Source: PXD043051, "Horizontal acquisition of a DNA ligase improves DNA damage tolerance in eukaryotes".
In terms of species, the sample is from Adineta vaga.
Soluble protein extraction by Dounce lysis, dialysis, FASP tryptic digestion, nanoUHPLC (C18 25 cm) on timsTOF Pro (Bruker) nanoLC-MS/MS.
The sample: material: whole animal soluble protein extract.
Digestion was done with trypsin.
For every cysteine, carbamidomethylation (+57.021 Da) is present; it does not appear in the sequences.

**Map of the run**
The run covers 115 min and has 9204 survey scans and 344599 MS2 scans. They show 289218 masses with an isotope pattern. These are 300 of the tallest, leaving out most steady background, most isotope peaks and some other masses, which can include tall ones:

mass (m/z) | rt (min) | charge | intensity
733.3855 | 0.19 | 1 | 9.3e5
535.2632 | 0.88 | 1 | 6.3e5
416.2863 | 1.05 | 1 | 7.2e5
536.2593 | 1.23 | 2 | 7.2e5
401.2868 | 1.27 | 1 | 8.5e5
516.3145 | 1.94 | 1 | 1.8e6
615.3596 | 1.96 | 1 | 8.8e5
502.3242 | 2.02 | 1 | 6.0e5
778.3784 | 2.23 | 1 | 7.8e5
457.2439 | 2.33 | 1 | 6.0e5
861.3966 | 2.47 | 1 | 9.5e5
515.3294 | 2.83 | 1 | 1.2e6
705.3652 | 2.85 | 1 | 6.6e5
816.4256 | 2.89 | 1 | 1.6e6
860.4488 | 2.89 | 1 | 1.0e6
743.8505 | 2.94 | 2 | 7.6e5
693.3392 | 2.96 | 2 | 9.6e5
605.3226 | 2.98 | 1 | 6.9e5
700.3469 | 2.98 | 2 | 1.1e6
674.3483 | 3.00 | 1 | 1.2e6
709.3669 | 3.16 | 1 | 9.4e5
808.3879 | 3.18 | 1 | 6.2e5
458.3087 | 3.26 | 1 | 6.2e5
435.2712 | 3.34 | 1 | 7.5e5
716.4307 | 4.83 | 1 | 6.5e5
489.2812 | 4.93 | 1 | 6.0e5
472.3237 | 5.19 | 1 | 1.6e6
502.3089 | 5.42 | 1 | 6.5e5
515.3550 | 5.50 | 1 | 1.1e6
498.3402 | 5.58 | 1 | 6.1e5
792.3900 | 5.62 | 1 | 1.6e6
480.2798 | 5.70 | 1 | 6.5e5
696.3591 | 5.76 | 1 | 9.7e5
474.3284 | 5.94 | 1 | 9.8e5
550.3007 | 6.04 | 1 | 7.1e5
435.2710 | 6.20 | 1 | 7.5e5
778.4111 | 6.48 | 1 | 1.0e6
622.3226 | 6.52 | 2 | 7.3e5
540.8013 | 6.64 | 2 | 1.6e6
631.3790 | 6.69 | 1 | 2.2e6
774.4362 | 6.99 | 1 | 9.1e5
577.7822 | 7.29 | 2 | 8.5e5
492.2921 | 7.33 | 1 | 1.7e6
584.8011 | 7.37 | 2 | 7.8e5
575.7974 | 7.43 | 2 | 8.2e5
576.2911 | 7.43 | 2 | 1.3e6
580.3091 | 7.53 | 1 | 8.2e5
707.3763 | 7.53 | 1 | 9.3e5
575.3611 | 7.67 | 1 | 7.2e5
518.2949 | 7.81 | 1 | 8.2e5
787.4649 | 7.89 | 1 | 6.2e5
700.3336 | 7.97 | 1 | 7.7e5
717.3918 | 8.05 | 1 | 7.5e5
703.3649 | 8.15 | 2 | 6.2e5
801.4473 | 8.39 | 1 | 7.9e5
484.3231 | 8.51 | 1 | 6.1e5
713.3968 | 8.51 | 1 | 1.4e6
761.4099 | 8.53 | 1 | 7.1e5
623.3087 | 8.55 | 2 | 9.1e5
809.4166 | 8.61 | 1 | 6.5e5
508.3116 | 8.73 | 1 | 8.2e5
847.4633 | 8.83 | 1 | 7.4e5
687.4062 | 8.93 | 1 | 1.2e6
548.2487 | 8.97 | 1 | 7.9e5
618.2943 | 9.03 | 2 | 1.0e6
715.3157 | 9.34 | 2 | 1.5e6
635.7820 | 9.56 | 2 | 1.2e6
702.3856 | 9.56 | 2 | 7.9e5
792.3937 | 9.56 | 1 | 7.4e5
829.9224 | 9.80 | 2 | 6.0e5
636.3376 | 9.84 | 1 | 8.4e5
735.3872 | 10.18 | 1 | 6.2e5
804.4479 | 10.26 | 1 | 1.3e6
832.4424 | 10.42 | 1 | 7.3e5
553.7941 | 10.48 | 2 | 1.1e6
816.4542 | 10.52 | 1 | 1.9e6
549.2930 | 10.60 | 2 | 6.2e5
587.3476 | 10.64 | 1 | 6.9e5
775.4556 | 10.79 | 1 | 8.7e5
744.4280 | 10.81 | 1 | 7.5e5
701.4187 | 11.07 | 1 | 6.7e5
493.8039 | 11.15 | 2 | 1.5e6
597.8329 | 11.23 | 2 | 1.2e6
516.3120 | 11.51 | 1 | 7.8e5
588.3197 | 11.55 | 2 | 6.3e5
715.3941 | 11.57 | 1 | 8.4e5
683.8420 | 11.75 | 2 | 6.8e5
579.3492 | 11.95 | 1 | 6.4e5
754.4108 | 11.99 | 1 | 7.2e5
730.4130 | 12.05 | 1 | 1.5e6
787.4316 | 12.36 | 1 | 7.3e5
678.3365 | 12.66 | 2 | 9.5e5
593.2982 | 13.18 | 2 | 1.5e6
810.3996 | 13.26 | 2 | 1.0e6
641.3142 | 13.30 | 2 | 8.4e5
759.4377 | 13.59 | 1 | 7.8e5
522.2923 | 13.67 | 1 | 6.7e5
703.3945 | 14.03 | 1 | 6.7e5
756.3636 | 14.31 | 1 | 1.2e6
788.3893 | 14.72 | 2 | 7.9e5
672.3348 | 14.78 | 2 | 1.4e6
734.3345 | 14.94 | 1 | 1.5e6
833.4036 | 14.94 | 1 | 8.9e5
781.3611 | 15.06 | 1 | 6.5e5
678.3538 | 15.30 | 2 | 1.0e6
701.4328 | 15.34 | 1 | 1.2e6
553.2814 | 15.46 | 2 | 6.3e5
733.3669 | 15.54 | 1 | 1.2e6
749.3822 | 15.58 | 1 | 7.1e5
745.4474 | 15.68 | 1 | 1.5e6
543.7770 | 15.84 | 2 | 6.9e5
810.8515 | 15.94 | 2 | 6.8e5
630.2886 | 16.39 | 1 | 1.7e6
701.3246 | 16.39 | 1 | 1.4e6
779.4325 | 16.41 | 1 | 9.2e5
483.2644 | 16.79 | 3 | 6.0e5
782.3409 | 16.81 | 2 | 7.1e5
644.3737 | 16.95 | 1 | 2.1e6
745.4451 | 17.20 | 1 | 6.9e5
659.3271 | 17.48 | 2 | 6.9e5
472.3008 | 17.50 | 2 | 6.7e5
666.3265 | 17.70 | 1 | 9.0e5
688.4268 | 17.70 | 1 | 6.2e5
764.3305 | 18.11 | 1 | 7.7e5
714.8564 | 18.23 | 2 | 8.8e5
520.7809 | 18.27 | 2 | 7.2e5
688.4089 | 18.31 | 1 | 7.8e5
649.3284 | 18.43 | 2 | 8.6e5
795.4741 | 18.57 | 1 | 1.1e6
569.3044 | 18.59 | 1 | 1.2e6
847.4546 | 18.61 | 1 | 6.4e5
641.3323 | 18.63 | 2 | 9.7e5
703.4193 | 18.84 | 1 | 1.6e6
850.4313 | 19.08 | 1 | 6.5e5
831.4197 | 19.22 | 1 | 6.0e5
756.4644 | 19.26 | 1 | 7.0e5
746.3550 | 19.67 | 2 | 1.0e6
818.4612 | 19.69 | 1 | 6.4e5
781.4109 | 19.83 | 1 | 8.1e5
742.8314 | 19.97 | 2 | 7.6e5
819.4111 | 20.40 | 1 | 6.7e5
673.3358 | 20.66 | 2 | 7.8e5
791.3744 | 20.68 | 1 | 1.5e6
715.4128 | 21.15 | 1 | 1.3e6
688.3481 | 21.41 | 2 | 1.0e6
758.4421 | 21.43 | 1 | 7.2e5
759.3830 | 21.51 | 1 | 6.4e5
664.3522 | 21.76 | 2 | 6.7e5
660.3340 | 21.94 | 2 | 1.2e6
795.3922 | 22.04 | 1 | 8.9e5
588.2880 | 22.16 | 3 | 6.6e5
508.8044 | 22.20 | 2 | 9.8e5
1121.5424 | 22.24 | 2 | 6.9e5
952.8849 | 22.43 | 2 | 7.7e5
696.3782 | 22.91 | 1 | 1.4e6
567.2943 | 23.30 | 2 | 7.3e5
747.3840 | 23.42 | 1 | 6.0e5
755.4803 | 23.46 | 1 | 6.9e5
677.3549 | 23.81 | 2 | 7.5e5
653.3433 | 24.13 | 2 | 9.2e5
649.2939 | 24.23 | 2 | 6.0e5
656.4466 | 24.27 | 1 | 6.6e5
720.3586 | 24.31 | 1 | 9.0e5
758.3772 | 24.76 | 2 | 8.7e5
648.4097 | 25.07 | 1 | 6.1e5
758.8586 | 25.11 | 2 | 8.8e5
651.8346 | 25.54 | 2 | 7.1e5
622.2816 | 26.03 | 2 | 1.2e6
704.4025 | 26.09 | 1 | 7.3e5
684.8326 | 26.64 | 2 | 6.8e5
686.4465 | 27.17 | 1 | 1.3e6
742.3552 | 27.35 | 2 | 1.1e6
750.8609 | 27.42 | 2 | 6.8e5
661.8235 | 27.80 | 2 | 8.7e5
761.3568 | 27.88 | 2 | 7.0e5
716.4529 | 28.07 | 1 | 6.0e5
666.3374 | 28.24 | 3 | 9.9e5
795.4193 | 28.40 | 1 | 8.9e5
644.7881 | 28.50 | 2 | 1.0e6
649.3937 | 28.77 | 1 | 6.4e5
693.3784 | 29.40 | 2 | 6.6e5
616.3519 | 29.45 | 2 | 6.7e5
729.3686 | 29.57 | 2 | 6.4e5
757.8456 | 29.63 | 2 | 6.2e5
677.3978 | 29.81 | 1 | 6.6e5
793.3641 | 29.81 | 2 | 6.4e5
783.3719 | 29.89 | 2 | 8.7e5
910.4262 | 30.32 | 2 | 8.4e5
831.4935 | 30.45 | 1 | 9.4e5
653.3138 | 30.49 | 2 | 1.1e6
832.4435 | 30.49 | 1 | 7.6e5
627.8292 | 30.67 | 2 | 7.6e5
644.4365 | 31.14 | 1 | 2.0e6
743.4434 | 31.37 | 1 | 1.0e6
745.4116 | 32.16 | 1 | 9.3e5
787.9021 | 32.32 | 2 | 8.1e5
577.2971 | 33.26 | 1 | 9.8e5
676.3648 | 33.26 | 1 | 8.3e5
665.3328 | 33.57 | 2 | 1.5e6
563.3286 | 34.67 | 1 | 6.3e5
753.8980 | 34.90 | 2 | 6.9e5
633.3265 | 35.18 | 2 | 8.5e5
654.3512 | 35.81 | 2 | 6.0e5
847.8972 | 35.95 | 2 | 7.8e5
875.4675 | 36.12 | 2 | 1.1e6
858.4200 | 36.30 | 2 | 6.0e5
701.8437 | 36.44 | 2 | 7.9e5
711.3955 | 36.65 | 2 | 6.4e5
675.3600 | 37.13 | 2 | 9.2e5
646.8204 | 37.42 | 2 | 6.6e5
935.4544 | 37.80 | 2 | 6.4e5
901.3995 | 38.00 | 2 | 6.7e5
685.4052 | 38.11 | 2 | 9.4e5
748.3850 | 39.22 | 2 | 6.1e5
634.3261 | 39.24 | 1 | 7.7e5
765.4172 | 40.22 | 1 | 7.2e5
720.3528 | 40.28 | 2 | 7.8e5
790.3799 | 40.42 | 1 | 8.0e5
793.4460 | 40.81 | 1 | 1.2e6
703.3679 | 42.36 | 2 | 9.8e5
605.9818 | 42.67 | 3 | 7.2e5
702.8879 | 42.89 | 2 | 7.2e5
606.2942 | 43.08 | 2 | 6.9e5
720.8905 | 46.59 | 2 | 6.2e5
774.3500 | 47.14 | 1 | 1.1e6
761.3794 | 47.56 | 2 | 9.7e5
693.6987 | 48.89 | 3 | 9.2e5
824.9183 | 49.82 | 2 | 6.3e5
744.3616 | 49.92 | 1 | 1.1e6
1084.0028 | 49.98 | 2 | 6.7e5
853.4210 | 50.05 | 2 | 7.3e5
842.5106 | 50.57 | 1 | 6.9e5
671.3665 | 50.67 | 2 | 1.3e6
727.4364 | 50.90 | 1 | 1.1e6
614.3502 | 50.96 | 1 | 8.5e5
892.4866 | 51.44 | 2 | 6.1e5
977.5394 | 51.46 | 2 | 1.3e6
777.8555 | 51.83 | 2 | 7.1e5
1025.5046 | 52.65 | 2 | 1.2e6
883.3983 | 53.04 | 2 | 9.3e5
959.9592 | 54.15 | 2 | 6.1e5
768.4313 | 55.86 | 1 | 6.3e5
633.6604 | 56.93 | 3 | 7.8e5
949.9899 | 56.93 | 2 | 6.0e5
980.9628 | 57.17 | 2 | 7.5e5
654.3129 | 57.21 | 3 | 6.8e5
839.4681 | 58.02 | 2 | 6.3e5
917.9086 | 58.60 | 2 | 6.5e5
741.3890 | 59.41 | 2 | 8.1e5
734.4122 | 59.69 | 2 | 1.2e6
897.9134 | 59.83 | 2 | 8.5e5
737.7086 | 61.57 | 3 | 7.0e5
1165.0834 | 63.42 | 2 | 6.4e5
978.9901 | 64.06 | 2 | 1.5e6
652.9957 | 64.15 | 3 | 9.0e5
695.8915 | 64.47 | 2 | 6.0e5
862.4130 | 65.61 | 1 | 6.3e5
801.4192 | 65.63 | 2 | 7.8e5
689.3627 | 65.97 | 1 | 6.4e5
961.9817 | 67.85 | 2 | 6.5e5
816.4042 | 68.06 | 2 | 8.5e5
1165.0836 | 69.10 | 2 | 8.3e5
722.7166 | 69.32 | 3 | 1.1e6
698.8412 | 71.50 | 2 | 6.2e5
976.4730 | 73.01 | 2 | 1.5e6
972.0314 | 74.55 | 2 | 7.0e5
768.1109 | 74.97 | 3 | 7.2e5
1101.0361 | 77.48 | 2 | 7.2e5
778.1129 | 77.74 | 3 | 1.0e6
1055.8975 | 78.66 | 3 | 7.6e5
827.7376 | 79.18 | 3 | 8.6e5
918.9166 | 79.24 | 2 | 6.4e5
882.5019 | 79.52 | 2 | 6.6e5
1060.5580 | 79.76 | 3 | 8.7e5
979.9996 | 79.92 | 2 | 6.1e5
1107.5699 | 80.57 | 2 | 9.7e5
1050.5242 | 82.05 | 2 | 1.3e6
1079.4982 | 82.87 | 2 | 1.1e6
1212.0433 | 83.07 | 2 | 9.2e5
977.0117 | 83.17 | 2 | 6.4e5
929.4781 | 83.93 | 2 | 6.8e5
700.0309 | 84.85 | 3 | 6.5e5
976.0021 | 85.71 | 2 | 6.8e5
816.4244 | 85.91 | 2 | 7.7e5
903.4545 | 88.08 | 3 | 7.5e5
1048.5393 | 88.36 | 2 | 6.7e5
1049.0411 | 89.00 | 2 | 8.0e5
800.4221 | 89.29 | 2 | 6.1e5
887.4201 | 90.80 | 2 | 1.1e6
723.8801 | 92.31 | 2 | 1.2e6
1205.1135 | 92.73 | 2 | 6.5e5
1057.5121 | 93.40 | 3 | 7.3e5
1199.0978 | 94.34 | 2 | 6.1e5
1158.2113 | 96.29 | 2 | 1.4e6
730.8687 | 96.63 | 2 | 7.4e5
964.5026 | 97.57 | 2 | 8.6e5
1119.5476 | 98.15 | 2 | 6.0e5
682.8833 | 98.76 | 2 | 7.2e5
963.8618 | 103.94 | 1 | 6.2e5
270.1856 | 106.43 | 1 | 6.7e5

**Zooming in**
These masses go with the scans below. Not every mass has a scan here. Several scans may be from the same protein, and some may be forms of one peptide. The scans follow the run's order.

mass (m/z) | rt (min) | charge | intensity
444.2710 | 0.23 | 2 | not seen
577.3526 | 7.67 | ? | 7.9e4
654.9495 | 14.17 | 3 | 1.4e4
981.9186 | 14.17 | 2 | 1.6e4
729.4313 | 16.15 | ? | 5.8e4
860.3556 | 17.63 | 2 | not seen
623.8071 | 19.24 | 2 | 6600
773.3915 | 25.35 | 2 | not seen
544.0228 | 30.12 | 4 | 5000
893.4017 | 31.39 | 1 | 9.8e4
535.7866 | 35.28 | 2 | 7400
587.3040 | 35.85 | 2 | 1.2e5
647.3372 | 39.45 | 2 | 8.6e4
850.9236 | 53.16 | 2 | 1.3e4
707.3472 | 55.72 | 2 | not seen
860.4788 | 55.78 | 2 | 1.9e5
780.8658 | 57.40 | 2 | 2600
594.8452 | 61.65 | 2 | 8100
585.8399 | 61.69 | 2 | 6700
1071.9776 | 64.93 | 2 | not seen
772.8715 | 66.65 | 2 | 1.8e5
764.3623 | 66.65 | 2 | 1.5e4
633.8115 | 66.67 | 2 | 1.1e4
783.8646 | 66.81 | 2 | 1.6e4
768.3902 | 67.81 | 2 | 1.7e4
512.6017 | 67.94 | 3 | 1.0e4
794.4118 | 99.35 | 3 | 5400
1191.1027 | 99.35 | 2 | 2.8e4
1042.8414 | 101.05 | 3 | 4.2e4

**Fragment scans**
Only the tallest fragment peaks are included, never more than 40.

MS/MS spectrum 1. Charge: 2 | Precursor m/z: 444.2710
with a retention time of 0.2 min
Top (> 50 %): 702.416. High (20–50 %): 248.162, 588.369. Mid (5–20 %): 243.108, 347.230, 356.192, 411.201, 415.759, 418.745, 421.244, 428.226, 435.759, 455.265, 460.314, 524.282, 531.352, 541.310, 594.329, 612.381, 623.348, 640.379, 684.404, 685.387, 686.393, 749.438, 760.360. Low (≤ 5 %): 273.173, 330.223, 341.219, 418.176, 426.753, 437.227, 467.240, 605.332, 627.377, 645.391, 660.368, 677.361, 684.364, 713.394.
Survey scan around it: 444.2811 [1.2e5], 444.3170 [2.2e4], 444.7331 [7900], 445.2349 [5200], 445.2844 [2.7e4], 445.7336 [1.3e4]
Call: GKNGAIVTK
Reliability: 0.99
From: VWFA domain-containing protein (QVE165_LOCUS26435, A0A814X2R6, Adineta steineri)
Fragment matches:
int(NGA)	243.108
y2	248.162
int(GAIV)	341.219
y3	347.230
int(NGAI)	356.192
b5-17	411.201
y8^2	415.759
b5	428.226
precursor-17^2	435.759
y4	460.314
b6-17	524.282
y5	531.352
b6	541.310
y6	588.369
a7	612.381
b7-17	623.348
b7	640.379
y7-18	684.404
y7-17	685.387
y7	702.416

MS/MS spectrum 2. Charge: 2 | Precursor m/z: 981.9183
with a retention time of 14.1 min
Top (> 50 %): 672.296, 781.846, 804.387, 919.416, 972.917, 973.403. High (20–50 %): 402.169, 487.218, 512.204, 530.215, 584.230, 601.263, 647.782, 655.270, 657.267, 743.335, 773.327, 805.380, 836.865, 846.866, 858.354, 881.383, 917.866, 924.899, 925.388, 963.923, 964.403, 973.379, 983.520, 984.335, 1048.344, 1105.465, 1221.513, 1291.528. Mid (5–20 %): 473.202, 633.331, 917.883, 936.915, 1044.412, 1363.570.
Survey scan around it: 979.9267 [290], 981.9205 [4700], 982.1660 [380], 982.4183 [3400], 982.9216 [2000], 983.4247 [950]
Call: NSAEQAAADADDEQERDK
Reliability: 0.99
From: PWWP domain-containing protein (EDS130_LOCUS5897, A0A813U1H0, Adineta ricciae)
Fragment matches:
b4	402.169
b5-18	512.204
b5	530.215
b6-17	584.230
b6	601.263
b7-17	655.270
b7	672.296
b8	743.335
y6	804.387
y15-18^2	836.865
b9	858.354
y16^2	881.383
y7	919.416
y17^2	924.899
precursor-18^2	972.917
precursor-17^2	973.403
b11	1044.412
y9	1105.465
y11	1291.528

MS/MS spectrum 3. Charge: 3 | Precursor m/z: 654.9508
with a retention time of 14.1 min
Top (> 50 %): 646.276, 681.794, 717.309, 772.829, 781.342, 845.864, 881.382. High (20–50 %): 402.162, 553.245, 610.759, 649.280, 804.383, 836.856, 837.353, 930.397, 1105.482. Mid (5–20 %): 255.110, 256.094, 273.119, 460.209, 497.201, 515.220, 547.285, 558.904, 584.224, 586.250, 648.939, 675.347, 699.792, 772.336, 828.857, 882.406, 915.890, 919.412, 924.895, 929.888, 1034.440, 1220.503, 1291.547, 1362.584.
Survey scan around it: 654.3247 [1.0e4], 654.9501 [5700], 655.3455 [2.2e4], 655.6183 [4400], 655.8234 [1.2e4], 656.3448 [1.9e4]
Same neutral mass as scan 2, at another charge and at about the same time. The peaks in common include that scan's b4, y6, y7, y9, y11, y16^2 and y17^2.
Call: NSAEQAAADADDEQERDK
Reliability: 0.99
From: PWWP domain-containing protein (EDS130_LOCUS5897, A0A813U1H0, Adineta ricciae)
Fragment matches:
b3-18	255.110
b3-17	256.094
b3	273.119
b4	402.162
y7^2	460.209
y4	547.285
y9^2	553.245
b6-17	584.224
y10^2	610.759
y11^2	646.276
precursor-18^3	648.939
precursor-17^3	649.280
y5	675.347
y12^2	681.794
y13^2	717.309
y14-18^2	772.336
y14-17^2	772.829
y14^2	781.342
y6	804.383
y15-18^2	836.856
y15-17^2	837.353
y15^2	845.864
y16^2	881.382
y17-18^2	915.890
y7	919.412
y17^2	924.895
y8	1034.440
y9	1105.482
y10	1220.503
y11	1291.547
y12	1362.584

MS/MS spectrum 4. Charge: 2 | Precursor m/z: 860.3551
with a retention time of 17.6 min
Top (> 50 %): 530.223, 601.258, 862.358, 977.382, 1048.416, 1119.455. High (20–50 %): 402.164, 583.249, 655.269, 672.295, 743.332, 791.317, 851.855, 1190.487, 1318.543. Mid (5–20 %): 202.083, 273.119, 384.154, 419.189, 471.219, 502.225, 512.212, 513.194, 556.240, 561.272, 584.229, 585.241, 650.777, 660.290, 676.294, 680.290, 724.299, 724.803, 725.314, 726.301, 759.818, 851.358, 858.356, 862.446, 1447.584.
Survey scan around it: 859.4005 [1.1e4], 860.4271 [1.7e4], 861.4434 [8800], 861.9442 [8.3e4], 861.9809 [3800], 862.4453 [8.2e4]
Compared with scan 2, the neutral mass is about 243.13 Da lighter. Recurring here: that scan's b4, b5, b6, b7, b8 and b9. Shifted by that mass, divided by the ion's charge: that scan's y6 to 561.272 (y4 here), y7 to 676.294 (y5 here), y9 to 862.358 (y7 here), y11 to 1048.416 (y9 here), y16^2 to 759.818 (y14^2 here).
Call: NSAEQAAADADDEQER
Reliability: 0.99
From: PWWP domain-containing protein (EDS130_LOCUS5897, A0A813U1H0, Adineta ricciae)
Fragment matches:
b2	202.083
b3	273.119
b4-18	384.154
b4	402.164
a5	502.225
b5-18	512.212
b5-17	513.194
b5	530.223
y4	561.272
b6-18	583.249
b6-17	584.229
b6	601.258
y12-18^2	650.777
b7-17	655.269
b7	672.295
y5	676.294
y13^2	724.299
y13^2 iso1	724.803
b8-18	725.314
b8-17	726.301
b8	743.332
y14^2	759.818
y6	791.317
precursor-18^2	851.358
precursor-17^2	851.855
b9	858.356
y7	862.358
y8	977.382
y9	1048.416
y10	1119.455
y11	1190.487
y12	1318.543
y13	1447.584

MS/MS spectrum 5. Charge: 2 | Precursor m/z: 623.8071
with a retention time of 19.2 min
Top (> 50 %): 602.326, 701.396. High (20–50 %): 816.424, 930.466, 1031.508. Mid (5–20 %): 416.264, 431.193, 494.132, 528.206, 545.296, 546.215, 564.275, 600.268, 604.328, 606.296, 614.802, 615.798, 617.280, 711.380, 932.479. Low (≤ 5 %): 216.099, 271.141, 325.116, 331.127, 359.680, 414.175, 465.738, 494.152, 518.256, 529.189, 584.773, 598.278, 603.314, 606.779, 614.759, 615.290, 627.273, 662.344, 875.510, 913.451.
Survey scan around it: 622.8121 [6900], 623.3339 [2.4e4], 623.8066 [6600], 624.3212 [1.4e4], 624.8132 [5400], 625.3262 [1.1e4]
Call: TNTNDVGEQLR
Reliability: 0.99
From: Digestive organ expansion factor-like protein (OKA104_LOCUS5111, A0A814JV18, Adineta steineri)
Fragment matches:
b2	216.099
int(TND)	331.127
y3	416.264
b4	431.193
y8^2	465.738
b5-18	528.206
b5-17	529.189
b5	546.215
y10-18^2	564.275
y5	602.326
precursor-18^2	614.802
precursor-17^2	615.290
b6-18	627.273
y6	701.396
y7	816.424
y8-17	913.451
y8	930.466
y9	1031.508

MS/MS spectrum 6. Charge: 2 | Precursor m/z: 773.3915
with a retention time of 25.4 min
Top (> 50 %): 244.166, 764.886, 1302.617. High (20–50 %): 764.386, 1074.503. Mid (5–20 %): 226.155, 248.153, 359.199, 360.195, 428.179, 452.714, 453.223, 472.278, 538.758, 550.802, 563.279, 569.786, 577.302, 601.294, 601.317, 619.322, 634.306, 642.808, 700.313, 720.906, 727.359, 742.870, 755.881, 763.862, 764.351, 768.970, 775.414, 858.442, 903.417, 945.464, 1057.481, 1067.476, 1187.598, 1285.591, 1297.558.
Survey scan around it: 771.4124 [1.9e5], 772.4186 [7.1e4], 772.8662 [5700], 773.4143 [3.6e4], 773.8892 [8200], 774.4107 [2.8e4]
Call: QTSETRLEEIDPK
Reliability: 0.90
From: PWWP domain-containing protein (EDS130_LOCUS5897, A0A813U1H0, Adineta ricciae)
Fragment matches:
y2-18	226.155
y2	244.166
b4-18	428.179
y4	472.278
y9^2	550.802
y5	601.317
b11-18^2	642.808
precursor-18^2	764.386
precursor-17^2	764.886
b8	945.464
b9-17	1057.481
b9	1074.503
b10	1187.598
b11-17	1285.591
b11	1302.617

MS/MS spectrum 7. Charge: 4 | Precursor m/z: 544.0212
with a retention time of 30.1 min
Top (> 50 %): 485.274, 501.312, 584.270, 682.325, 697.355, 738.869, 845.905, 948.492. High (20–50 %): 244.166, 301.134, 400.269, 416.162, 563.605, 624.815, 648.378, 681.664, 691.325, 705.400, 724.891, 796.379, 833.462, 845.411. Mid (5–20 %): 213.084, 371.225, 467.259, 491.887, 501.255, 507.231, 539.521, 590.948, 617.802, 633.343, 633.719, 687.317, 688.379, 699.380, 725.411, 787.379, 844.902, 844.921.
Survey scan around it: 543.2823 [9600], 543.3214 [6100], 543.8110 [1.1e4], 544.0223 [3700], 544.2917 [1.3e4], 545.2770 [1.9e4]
Call: LKENPDLDYHDQGFTRPK
Reliability: 0.99
From: Digestive organ expansion factor-like protein (OKA104_LOCUS5111, A0A814JV18, Adineta steineri)
Fragment matches:
y2	244.166
b3	371.225
y3	400.269
b4-18	467.259
b4	485.274
y4	501.312
precursor-18^4	539.521
y14^3	563.605
y10^2	624.815
y5	648.378
y11^2	682.325
y6-17	688.379
b6	697.355
y6	705.400
y12^2	738.869
y13-18^2	787.379
y13^2	796.379
y7	833.462
y14^2	844.902
y14^2 iso1	845.411
y8	948.492

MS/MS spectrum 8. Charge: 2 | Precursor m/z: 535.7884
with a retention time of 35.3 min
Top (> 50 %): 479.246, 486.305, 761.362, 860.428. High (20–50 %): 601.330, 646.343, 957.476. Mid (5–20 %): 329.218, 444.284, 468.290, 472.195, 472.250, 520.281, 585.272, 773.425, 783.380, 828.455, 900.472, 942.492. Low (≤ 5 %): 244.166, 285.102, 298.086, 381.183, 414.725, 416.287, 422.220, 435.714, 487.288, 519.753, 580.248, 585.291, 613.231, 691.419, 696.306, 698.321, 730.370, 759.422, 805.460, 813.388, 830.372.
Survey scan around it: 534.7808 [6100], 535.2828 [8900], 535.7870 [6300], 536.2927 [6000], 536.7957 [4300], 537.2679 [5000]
Call: IPVCDPTLR
Reliability: 0.99
From: Digestive organ expansion factor-like protein (OKA104_LOCUS5111, A0A814JV18, Adineta steineri)
Fragment matches:
y6^2	381.183
y4-18	468.290
y8^2	479.246
y4	486.305
b5	585.272
y5	601.330
y6	761.362
b7	783.380
y7	860.428
y8	957.476

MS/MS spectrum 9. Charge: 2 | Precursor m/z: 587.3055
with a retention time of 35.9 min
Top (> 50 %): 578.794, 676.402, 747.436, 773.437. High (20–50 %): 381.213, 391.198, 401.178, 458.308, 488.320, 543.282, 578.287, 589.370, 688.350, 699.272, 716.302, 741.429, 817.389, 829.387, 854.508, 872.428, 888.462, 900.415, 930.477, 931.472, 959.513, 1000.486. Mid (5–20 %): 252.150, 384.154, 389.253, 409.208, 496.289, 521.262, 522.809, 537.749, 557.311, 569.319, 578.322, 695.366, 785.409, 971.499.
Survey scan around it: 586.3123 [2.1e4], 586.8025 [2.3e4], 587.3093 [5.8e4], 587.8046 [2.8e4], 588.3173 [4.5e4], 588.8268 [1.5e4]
Call: REDWELAVR
Reliability: 0.99
From: PWWP domain-containing protein (EDS130_LOCUS5897, A0A813U1H0, Adineta ricciae)
Fragment matches:
b3-17	384.154
b3	401.178
y4	458.308
precursor-17^2	578.794
b5-17	699.272
b5	716.302
y6	773.437
b6	829.387
a7	872.428
y7	888.462
b7	900.415
y8-17	1000.486

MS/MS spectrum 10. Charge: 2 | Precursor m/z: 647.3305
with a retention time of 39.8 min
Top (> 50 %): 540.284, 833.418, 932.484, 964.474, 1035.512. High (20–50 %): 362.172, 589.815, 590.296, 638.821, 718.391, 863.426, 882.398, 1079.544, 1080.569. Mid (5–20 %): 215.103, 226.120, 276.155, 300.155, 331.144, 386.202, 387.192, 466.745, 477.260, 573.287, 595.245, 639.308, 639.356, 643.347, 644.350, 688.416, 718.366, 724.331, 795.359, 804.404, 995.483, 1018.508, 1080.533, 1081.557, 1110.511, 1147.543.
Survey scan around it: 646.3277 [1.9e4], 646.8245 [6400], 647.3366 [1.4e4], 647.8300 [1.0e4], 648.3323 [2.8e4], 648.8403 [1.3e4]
Call: DVFVDKWQEK
Reliability: 0.99
From: BPL/LPL catalytic domain-containing protein (IZO911_LOCUS27353, A0A818NG68, Adineta steineri)
Fragment matches:
b2	215.103
y2	276.155
b3	362.172
y3-18	386.202
y3-17	387.192
y7^2	466.745
y8^2	540.284
y9^2	589.815
y4	590.296
precursor-17^2	638.821
y5	718.391
y6	833.418
y7	932.484
b8	1018.508
y8	1079.544
b9	1147.543

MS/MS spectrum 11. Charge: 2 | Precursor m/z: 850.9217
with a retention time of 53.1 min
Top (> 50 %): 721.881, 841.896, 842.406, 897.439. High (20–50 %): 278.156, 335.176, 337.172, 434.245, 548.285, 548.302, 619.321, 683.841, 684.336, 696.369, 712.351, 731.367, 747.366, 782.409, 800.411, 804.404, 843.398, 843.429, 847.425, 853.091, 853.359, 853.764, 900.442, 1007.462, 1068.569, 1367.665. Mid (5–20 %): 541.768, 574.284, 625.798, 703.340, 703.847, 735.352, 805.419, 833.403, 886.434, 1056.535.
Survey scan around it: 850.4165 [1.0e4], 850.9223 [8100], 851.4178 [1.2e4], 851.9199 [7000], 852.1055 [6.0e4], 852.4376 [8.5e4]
Call: RMFLFSDGQANVGMK
Reliability: 0.99
From: VWFA domain-containing protein (QVE165_LOCUS26435, A0A814X2R6, Adineta steineri)
Fragment matches:
y2	278.156
y3	335.176
y4	434.245
b9^2	541.768
y5	548.285
b4	548.302
y6	619.321
b11-17^2	625.798
b12^2	683.841
b12^2 iso1	684.336
b13-18^2	703.340
b13-17^2	703.847
b13^2	712.351
b6	782.409
y8	804.404
precursor-18^2	841.896
precursor-17^2	842.406
b7	897.439

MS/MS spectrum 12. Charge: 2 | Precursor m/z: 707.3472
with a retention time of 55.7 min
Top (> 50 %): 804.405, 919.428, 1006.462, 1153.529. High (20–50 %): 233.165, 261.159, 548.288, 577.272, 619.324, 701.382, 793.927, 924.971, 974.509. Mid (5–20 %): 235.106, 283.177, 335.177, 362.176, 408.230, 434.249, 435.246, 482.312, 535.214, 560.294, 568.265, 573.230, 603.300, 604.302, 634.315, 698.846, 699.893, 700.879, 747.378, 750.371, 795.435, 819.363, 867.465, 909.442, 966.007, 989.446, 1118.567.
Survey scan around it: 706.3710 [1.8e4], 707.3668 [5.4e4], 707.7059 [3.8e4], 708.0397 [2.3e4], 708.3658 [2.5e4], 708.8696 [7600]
Relative to scan 11, this peptide measures about 287.15 Da lighter. Recurring here: scan 11's y3, y4, y5, y6 and y8. Shifted by that mass: scan 11's b4 to 261.159 (b2 here).
Call: FLFSDGQANVGMK
Reliability: 0.99
From: VWFA domain-containing protein (QVE165_LOCUS26435, A0A814X2R6, Adineta steineri)
Fragment matches:
a2	233.165
int(FS)	235.106
b2	261.159
y3	335.177
b3	408.230
y4	434.249
y5	548.288
y11-18^2	568.265
y11^2	577.272
y6	619.324
precursor-17^2	698.846
y7	747.378
y8	804.405
y9	919.428
y10-17	989.446
y10	1006.462
y11	1153.529

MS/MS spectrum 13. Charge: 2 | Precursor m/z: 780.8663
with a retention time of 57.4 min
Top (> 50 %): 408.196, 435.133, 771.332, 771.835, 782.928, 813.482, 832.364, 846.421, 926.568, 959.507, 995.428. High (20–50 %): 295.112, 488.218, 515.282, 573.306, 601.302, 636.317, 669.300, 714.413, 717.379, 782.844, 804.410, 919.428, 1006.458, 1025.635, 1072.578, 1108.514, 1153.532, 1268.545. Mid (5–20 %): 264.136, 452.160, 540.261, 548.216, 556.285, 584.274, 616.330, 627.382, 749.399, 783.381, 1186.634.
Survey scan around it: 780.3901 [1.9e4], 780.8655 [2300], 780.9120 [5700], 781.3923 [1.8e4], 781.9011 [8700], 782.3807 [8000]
Compared with scan 12, this peptide measures about 147.04 Da heavier. The peaks in common include that scan's y8, y9, y10 and y11. Moved by the same mass: that scan's b2 to 408.196 (b3 here).
Call: M[+15.9949]FLFSDGQANVGMK
Reliability: 0.90
From: VWFA domain-containing protein (QVE165_LOCUS26435, A0A814X2R6, Adineta steineri)
Fragment matches:
b2	295.112
b3	408.196
y8	804.410
y9	919.428
b9-18	995.428
y10	1006.458
y11	1153.532
Probable second peptide in the scan: KYNMVIVSPILER [z=2] - y5 627.382, b5 636.317, y6 714.413, b6 749.399, y7 813.482, y8 926.568, y9 1025.635

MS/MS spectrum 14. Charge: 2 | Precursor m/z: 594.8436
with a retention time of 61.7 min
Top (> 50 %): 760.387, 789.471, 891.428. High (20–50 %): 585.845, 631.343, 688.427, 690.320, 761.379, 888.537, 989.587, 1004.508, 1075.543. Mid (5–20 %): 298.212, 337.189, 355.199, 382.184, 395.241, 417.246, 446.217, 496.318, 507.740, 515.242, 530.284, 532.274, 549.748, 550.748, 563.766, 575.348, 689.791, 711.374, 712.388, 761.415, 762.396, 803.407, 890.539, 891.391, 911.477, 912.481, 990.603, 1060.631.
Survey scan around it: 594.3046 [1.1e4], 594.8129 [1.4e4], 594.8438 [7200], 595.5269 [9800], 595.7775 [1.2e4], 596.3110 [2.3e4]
Call: QATVTLDSLLK
Reliability: 0.99
From: pseudouridine 5'-phosphatase (EDS130_LOCUS18336, A0A813X8Q5, Adineta ricciae)
Fragment matches:
y7^2	395.241
y5	575.348
precursor-18^2	585.845
y6	688.427
b7-18	711.374
y7	789.471
y8	888.537
b9-18	911.477
b9-17	912.481
y9	989.587
y10	1060.631
Probable second peptide in the scan: IAIMEVDLER [z=2] - b3 298.212, y3 417.246, y4 532.274, y5 631.343, y6 760.387, y7 891.428, y8 1004.508, y9 1075.543

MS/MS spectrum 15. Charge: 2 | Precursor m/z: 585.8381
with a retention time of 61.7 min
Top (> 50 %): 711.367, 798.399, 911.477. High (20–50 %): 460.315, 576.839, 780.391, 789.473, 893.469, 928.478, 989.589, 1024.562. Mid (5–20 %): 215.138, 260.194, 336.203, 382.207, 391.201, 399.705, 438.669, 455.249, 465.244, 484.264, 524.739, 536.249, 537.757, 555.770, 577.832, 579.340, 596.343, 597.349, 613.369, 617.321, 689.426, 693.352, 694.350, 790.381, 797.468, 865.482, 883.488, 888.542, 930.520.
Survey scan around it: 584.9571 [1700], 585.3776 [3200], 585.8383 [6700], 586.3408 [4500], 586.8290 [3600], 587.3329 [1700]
Call: unassigned

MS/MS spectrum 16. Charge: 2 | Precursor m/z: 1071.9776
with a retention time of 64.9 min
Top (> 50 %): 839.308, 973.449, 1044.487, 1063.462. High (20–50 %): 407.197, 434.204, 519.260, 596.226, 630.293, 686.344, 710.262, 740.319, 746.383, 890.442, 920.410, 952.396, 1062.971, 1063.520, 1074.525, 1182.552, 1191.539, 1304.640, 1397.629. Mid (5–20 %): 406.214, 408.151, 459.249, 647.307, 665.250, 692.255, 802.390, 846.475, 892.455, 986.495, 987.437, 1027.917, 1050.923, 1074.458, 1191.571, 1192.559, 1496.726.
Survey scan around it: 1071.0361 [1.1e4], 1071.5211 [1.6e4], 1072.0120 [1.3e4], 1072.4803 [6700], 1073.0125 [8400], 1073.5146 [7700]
Call: TSDEYNEIFAGNIDDHFR
Reliability: 0.99
From: Digestive organ expansion factor-like protein (OKA104_LOCUS5111, A0A814JV18, Adineta steineri)
Fragment matches:
y3	459.249
b5	596.226
b6-18	692.255
b6	710.262
y6	802.390
b7	839.308
y15^2	920.410
b8	952.396
y8	973.449
y9	1044.487
precursor-18^2	1062.971
precursor-17^2	1063.462
y10	1191.539
y11	1304.640

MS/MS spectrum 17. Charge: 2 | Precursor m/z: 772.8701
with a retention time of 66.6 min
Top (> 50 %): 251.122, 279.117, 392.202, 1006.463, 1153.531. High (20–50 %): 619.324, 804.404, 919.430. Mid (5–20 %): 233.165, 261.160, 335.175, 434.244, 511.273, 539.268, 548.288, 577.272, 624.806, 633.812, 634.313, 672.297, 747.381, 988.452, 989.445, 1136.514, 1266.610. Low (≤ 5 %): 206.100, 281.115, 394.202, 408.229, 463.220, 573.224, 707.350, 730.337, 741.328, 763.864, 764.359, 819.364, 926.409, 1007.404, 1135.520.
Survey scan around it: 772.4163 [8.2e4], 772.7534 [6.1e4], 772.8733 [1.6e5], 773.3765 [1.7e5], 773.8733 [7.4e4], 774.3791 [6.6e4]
Relative to scan 13, this peptide measures about 15.99 Da lighter. The peaks in common include that scan's y8, y9, y10 and y11. Shifted by that mass: scan 13's b2 to 279.117, b3 to 392.202.
Call: MFLFSDGQANVGMK
Reliability: 0.99
From: VWFA domain-containing protein (QVE165_LOCUS26435, A0A814X2R6, Adineta steineri)
Fragment matches:
int(FL-28)	233.165
a2	251.122
int(FL)	261.160
b2	279.117
y3	335.175
b3	392.202
int(FLF)	408.229
y4	434.244
int(LFSD)	463.220
a4	511.273
b4	539.268
y5	548.288
y11^2	577.272
y6	619.324
y12-18^2	624.806
y12^2	633.812
y12^2 iso1	634.313
y13^2	707.350
b6	741.328
y7	747.381
precursor-18^2	763.864
precursor-17^2	764.359
y8	804.404
y9	919.430
b8	926.409
y10-18	988.452
y10-17	989.445
y10	1006.463
y11-18	1135.520
y11-17	1136.514
y11	1153.531
y12	1266.610

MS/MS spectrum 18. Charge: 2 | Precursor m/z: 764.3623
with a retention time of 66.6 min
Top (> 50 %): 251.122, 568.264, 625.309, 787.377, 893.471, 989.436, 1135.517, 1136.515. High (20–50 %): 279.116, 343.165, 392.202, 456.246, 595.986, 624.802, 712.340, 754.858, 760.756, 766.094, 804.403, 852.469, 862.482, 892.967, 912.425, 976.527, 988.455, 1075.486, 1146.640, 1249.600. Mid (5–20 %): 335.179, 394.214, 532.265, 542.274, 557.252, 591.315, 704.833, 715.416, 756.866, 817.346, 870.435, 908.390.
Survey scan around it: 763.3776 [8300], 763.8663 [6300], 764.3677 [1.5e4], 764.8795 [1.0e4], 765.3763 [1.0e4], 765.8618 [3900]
Call: MFLFSDGQAN[-17.0265]VGMK
Reliability: 0.25
Not ruled out: MFLFSDGQ[-17.0265]ANVGMK, 0.15; another sequence or form, 0.60
The fragments leave the site open.
From: VWFA domain-containing protein (QVE165_LOCUS26435, A0A814X2R6, Adineta steineri), if the peptide is right
Fragment matches (best match):
a2	251.122
b2	279.116
y3	335.179
b3	392.202
y12^2	625.309
y8	787.377
b8-18	908.390
y10	989.436
y11	1136.515
y12	1249.600

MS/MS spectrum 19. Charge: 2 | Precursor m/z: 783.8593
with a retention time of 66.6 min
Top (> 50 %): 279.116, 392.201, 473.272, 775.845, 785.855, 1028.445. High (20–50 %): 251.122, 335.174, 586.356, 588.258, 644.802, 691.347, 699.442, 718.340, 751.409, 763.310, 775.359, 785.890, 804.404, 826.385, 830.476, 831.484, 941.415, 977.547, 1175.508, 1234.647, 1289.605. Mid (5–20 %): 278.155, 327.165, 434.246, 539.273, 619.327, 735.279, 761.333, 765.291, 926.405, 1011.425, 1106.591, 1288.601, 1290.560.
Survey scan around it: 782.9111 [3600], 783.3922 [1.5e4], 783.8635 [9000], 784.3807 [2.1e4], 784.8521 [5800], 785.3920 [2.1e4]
Relative to scan 17, this peptide measures about 21.98 Da heavier. Recurring here: that scan's b2, b3, b4, y3, y4, y6 and y8. Moved by the same mass, divided by the ion's charge: scan 17's b6 to 763.310, y9 to 941.415, y10 to 1028.445, y11 to 1175.508, y11^2 to 588.258.
Call: MFLFSDGQANVGMK + a sodium ion in place of a proton (+21.982 Da) (site open)
Reliability: 0.90
From: VWFA domain-containing protein (QVE165_LOCUS26435, A0A814X2R6, Adineta steineri)
Fragment matches:
a2	251.122
y2	278.155
b2	279.116
y3	335.174
b3	392.201
y4	434.246
b4	539.273
y11^2	588.258
y6	619.327
y12^2	644.802
y13^2	718.340
b6	763.310
y8	804.404
y9	941.415
y10-17	1011.425
y10	1028.445
y11	1175.508
y12	1288.601

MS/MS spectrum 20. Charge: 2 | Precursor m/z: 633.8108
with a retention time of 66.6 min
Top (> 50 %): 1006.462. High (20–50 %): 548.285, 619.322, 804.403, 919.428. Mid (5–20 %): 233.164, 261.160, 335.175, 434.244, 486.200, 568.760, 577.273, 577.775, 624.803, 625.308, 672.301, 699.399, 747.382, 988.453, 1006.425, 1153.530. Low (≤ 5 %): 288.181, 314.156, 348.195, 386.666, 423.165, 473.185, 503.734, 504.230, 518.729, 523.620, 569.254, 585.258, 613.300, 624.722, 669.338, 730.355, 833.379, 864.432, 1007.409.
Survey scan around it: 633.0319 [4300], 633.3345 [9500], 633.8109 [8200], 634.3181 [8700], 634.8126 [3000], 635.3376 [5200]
Against scan 12, this peptide measures about 147.07 Da lighter. The peaks in common include that scan's y5, y6, y7, y8, y9, y10, y11 and y11^2. Moved by the same mass: scan 12's b3 to 261.160 (b2 here).
Call: LFSDGQANVGMK
Reliability: 0.99
From: VWFA domain-containing protein (QVE165_LOCUS26435, A0A814X2R6, Adineta steineri)
Fragment matches:
a2	233.164
b2	261.160
y3	335.175
b3	348.195
y4	434.244
y10^2	503.734
y5	548.285
y11-17^2	568.760
y11^2	577.273
y6	619.322
precursor-18^2	624.803
precursor-18^2 iso1	625.308
y7-17	730.355
y7	747.382
y8	804.403
b8	833.379
y9	919.428
y10-18	988.453
y10	1006.462
y11	1153.530

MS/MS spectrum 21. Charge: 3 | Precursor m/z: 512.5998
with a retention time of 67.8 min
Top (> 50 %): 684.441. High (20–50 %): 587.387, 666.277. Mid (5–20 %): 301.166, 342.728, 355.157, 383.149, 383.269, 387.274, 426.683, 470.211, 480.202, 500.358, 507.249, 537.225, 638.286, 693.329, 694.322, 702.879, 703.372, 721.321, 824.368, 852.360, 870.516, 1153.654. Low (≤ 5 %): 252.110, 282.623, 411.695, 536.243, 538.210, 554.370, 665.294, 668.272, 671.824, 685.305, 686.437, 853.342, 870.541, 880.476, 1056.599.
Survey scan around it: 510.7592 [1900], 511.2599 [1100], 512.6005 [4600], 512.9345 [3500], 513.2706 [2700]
Call: MGGHPWWPSLIVR
Reliability: 0.90
From: PWWP domain-containing protein (EDS130_LOCUS5897, A0A813U1H0, Adineta ricciae)
Fragment matches:
int(GGH)	252.110
y6^2	342.728
a4	355.157
b4	383.149
y3	387.274
b7^2	426.683
b5	480.202
y4	500.358
y5	587.387
a6	638.286
b6	666.277
y6	684.441
y12^2	702.879
a7	824.368
b7	852.360
y7	870.516
y8	1056.599
y9	1153.654

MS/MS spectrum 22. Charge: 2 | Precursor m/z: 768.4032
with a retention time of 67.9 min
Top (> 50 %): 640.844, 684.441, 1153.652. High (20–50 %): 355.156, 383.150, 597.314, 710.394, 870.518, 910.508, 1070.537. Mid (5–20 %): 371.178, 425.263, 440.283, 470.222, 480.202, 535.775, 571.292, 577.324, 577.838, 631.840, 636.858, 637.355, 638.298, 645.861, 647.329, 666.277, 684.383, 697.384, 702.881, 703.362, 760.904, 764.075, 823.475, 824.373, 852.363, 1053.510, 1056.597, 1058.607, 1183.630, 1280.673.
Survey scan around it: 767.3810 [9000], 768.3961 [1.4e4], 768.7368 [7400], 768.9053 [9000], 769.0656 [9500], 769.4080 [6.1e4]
The same neutral mass as scan 21, at another charge and at about the same time. The peaks in common include that scan's b5, b6, b7, y6, y7, y8, y9 and y12^2.
Call: MGGHPWWPSLIVR
Reliability: 0.99
From: PWWP domain-containing protein (EDS130_LOCUS5897, A0A813U1H0, Adineta ricciae)
Fragment matches:
a4	355.156
b4	383.150
int(PWW)	470.222
b5	480.202
y9^2	577.324
y10-18^2	636.858
y10-18^2 iso1	637.355
y10^2	645.861
b6	666.277
y6	684.441
y12^2	702.881
b7	852.363
y7	870.518
y8	1056.597
y9	1153.652

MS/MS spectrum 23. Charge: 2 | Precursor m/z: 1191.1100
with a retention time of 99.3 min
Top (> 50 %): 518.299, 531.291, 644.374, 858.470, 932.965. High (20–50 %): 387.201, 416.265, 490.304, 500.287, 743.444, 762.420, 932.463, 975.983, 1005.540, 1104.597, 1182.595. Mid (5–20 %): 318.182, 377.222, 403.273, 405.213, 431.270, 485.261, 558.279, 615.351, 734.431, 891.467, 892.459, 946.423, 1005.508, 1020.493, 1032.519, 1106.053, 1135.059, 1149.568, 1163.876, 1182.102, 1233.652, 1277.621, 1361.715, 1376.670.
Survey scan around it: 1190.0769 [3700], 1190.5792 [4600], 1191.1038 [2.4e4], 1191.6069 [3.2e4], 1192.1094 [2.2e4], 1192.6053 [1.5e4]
Call: IGFLSPFEEQEVFDVIDQLR
Reliability: 0.99
From: PWWP domain-containing protein (EDS130_LOCUS5897, A0A813U1H0, Adineta ricciae)
Fragment matches:
b3	318.182
a4	403.273
int(GFLS)	405.213
y3	416.265
b4	431.270
a5	490.304
b5-18	500.287
b5	518.299
y4	531.291
b6	615.351
y5	644.374
a7	734.431
y6	743.444
b7	762.420
y7	858.470
b8	891.467
y15^2	932.463
y15^2 iso1	932.965
y16^2	975.983
y8	1005.540
b9	1020.493
y17^2	1032.519
y9	1104.597
y18^2	1106.053
precursor-18^2	1182.102
precursor-17^2	1182.595
y10	1233.652
b11	1277.621
y11	1361.715
b12	1376.670

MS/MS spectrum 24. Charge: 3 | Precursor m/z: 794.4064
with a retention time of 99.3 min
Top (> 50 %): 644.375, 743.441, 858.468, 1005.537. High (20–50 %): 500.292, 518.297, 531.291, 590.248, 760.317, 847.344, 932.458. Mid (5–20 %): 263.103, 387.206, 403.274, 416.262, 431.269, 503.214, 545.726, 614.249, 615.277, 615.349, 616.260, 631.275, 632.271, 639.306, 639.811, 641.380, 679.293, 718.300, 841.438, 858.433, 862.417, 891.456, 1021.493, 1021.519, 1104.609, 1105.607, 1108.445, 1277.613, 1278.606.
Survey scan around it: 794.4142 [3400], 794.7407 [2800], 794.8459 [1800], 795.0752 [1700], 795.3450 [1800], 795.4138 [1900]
The same neutral mass as scan 23, in a different charge state and at about the same time. The peaks in common include that scan's y3, y4, y5, y6, y7, y8, y9 and y15^2.
Call: IGFLSPFEEQEVFDVIDQLR
Reliability: 0.99
From: PWWP domain-containing protein (EDS130_LOCUS5897, A0A813U1H0, Adineta ricciae)
Fragment matches:
int(FD)	263.103
y3	416.262
b4	431.269
b5-18	500.292
int(PFEE)	503.214
b5	518.297
y4	531.291
b6	615.349
int(PFEEQ)	631.275
y5	644.375
y6	743.441
int(PFEEQE)	760.317
y7-17	841.438
y7	858.468
b8	891.456
y15^2	932.458
y8	1005.537
y9	1104.609
b11	1277.613
b11 iso1	1278.606

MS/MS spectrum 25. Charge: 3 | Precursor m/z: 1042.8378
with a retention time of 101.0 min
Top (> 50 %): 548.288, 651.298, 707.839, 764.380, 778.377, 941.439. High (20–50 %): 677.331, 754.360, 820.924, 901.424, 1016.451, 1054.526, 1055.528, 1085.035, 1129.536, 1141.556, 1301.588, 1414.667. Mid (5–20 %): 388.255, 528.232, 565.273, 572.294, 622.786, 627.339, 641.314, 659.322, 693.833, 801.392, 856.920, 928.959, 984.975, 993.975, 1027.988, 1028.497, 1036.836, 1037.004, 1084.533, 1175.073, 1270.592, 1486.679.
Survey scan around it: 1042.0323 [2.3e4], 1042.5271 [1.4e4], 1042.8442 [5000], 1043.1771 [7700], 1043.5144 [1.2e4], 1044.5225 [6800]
Call: [+42.0106]-SITHCIFDLDGLLLDTESLYTECLQK
Reliability: 0.50
Not ruled out: [+42.0106]-SITHCIFDLDGLLLDTESLYTECIQK, 0.50
Mass alone cannot separate the I and L versions.
From: pseudouridine 5'-phosphatase (EDS130_LOCUS18336, A0A813X8Q5, Adineta ricciae)
Fragment matches (best match):
y3	388.255
y4	548.288
b9^2	565.273
b10^2	622.786
b11^2	651.298
y5-18	659.322
y5	677.331
b12^2	707.839
b6	754.360
b13^2	764.380
y6	778.377
b14^2	820.924
y14^2	856.920
b7	901.424
b16^2	928.959
y7	941.439
b8	1016.451
b18-18^2	1027.988
b18-18^2 iso1	1028.497
precursor-18^3	1036.836
b18^2	1037.004
y8	1054.526
y8 iso1	1055.528
b19-18^2	1084.533
b19-18^2 iso1	1085.035
b9	1129.536
y9	1141.556
b20^2	1175.073
y10	1270.592
b11	1301.588
b12	1414.667
y12	1486.679

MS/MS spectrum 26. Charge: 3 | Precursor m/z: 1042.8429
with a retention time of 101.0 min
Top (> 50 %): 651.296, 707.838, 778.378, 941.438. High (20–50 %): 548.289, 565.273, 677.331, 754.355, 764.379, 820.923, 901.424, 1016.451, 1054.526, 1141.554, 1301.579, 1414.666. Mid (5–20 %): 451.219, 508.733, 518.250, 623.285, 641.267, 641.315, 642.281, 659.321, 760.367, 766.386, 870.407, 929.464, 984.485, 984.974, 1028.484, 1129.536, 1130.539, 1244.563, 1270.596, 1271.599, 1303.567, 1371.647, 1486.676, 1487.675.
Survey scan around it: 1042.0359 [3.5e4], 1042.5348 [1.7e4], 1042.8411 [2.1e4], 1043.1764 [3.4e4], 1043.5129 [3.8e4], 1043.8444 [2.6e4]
Call: [+42.0106]-SITHCIFDLDGLLLDTESLYTECLQK
Reliability: 0.50
Not ruled out: [+42.0106]-SITHCIFDLDGLLLDTESLYTECIQK, 0.50
Mass alone cannot separate the I and L versions.
From: pseudouridine 5'-phosphatase (EDS130_LOCUS18336, A0A813X8Q5, Adineta ricciae)
Fragment matches (best match):
b7^2	451.219
b8^2	508.733
y4	548.289
b9^2	565.273
b5	641.267
b11^2	651.296
y5-18	659.321
y5	677.331
b12^2	707.838
b6	754.355
y6-18	760.367
b13^2	764.379
y6	778.378
b14^2	820.923
b7	901.424
y7	941.438
b17-18^2	984.485
b8	1016.451
y8	1054.526
b9	1129.536
b9 iso1	1130.539
y9	1141.554
b10	1244.563
y10	1270.596
y10 iso1	1271.599
b11	1301.579
y11	1371.647
b12	1414.666
y12	1486.676

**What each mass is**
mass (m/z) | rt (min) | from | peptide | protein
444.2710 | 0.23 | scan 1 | GKNGAIVTK | VWFA domain-containing protein (A0A814X2R6)
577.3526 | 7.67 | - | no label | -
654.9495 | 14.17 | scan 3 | NSAEQAAADADDEQERDK | PWWP domain-containing protein (A0A813U1H0)
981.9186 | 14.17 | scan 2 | NSAEQAAADADDEQERDK | PWWP domain-containing protein (A0A813U1H0)
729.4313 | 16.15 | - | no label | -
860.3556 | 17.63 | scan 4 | NSAEQAAADADDEQER | PWWP domain-containing protein (A0A813U1H0)
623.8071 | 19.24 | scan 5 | TNTNDVGEQLR | Digestive organ expansion factor-like protein (A0A814JV18)
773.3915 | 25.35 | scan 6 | QTSETRLEEIDPK | PWWP domain-containing protein (A0A813U1H0)
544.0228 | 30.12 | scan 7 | LKENPDLDYHDQGFTRPK | Digestive organ expansion factor-like protein (A0A814JV18)
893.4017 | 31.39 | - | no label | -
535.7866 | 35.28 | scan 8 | IPVCDPTLR | Digestive organ expansion factor-like protein (A0A814JV18)
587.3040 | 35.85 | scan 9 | REDWELAVR | PWWP domain-containing protein (A0A813U1H0)
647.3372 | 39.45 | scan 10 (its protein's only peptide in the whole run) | DVFVDKWQEK | BPL/LPL catalytic domain-containing protein (A0A818NG68) (rests on one peptide)
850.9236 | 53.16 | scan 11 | RMFLFSDGQANVGMK | VWFA domain-containing protein (A0A814X2R6)
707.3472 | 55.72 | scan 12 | FLFSDGQANVGMK | VWFA domain-containing protein (A0A814X2R6)
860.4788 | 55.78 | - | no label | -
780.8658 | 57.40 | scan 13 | M[+15.9949]FLFSDGQANVGMK | VWFA domain-containing protein (A0A814X2R6)
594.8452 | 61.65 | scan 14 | QATVTLDSLLK | pseudouridine 5'-phosphatase (A0A813X8Q5)
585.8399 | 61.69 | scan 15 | no label | -
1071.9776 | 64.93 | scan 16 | TSDEYNEIFAGNIDDHFR | Digestive organ expansion factor-like protein (A0A814JV18)
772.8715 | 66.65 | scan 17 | MFLFSDGQANVGMK | VWFA domain-containing protein (A0A814X2R6)
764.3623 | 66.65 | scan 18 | MFLFSDGQAN[-17.0265]VGMK (only a guess) | VWFA domain-containing protein (A0A814X2R6), if the peptide is right
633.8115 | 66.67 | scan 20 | LFSDGQANVGMK | VWFA domain-containing protein (A0A814X2R6)
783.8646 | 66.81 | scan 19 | MFLFSDGQANVGMK, carrying a sodium ion in place of a proton (+21.982 Da) at an undetermined site | VWFA domain-containing protein (A0A814X2R6)
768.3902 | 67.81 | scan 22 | MGGHPWWPSLIVR | PWWP domain-containing protein (A0A813U1H0)
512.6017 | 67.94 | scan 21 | MGGHPWWPSLIVR | PWWP domain-containing protein (A0A813U1H0)
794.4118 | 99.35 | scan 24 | IGFLSPFEEQEVFDVIDQLR | PWWP domain-containing protein (A0A813U1H0)
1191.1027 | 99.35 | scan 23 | IGFLSPFEEQEVFDVIDQLR | PWWP domain-containing protein (A0A813U1H0)
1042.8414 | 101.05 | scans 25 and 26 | [+42.0106]-SITHCIFDLDGLLLDTESLYTECLQK (I or L uncertain) | pseudouridine 5'-phosphatase (A0A813X8Q5)

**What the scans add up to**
- Scans 1, 11, 12, 13, 17, 19 and 20: 5 peptides of VWFA domain-containing protein (QVE165_LOCUS26435, A0A814X2R6, Adineta steineri). These scans cover residues 551-565 and 643-651 of its 836 residues. Scan 18 may belong here too.
- Scans 2, 3, 4, 6, 9, 21, 22, 23 and 24: 6 peptides of PWWP domain-containing protein (EDS130_LOCUS5897, A0A813U1H0, Adineta ricciae). These scans cover residues 107-124, 140-152, 235-243, 251-263 and 463-482 of its 586 residues.
- Scans 5, 7, 8 and 16: 4 peptides of Digestive organ expansion factor-like protein (OKA104_LOCUS5111, A0A814JV18, Adineta steineri). These scans cover residues 105-115, 140-157, 220-237 and 436-444 of its 621 residues.
- Scans 14, 25 and 26: 2 peptides of pseudouridine 5'-phosphatase (EDS130_LOCUS18336, A0A813X8Q5, Adineta ricciae). These scans cover residues 2-27 and 205-215 of its 229 residues.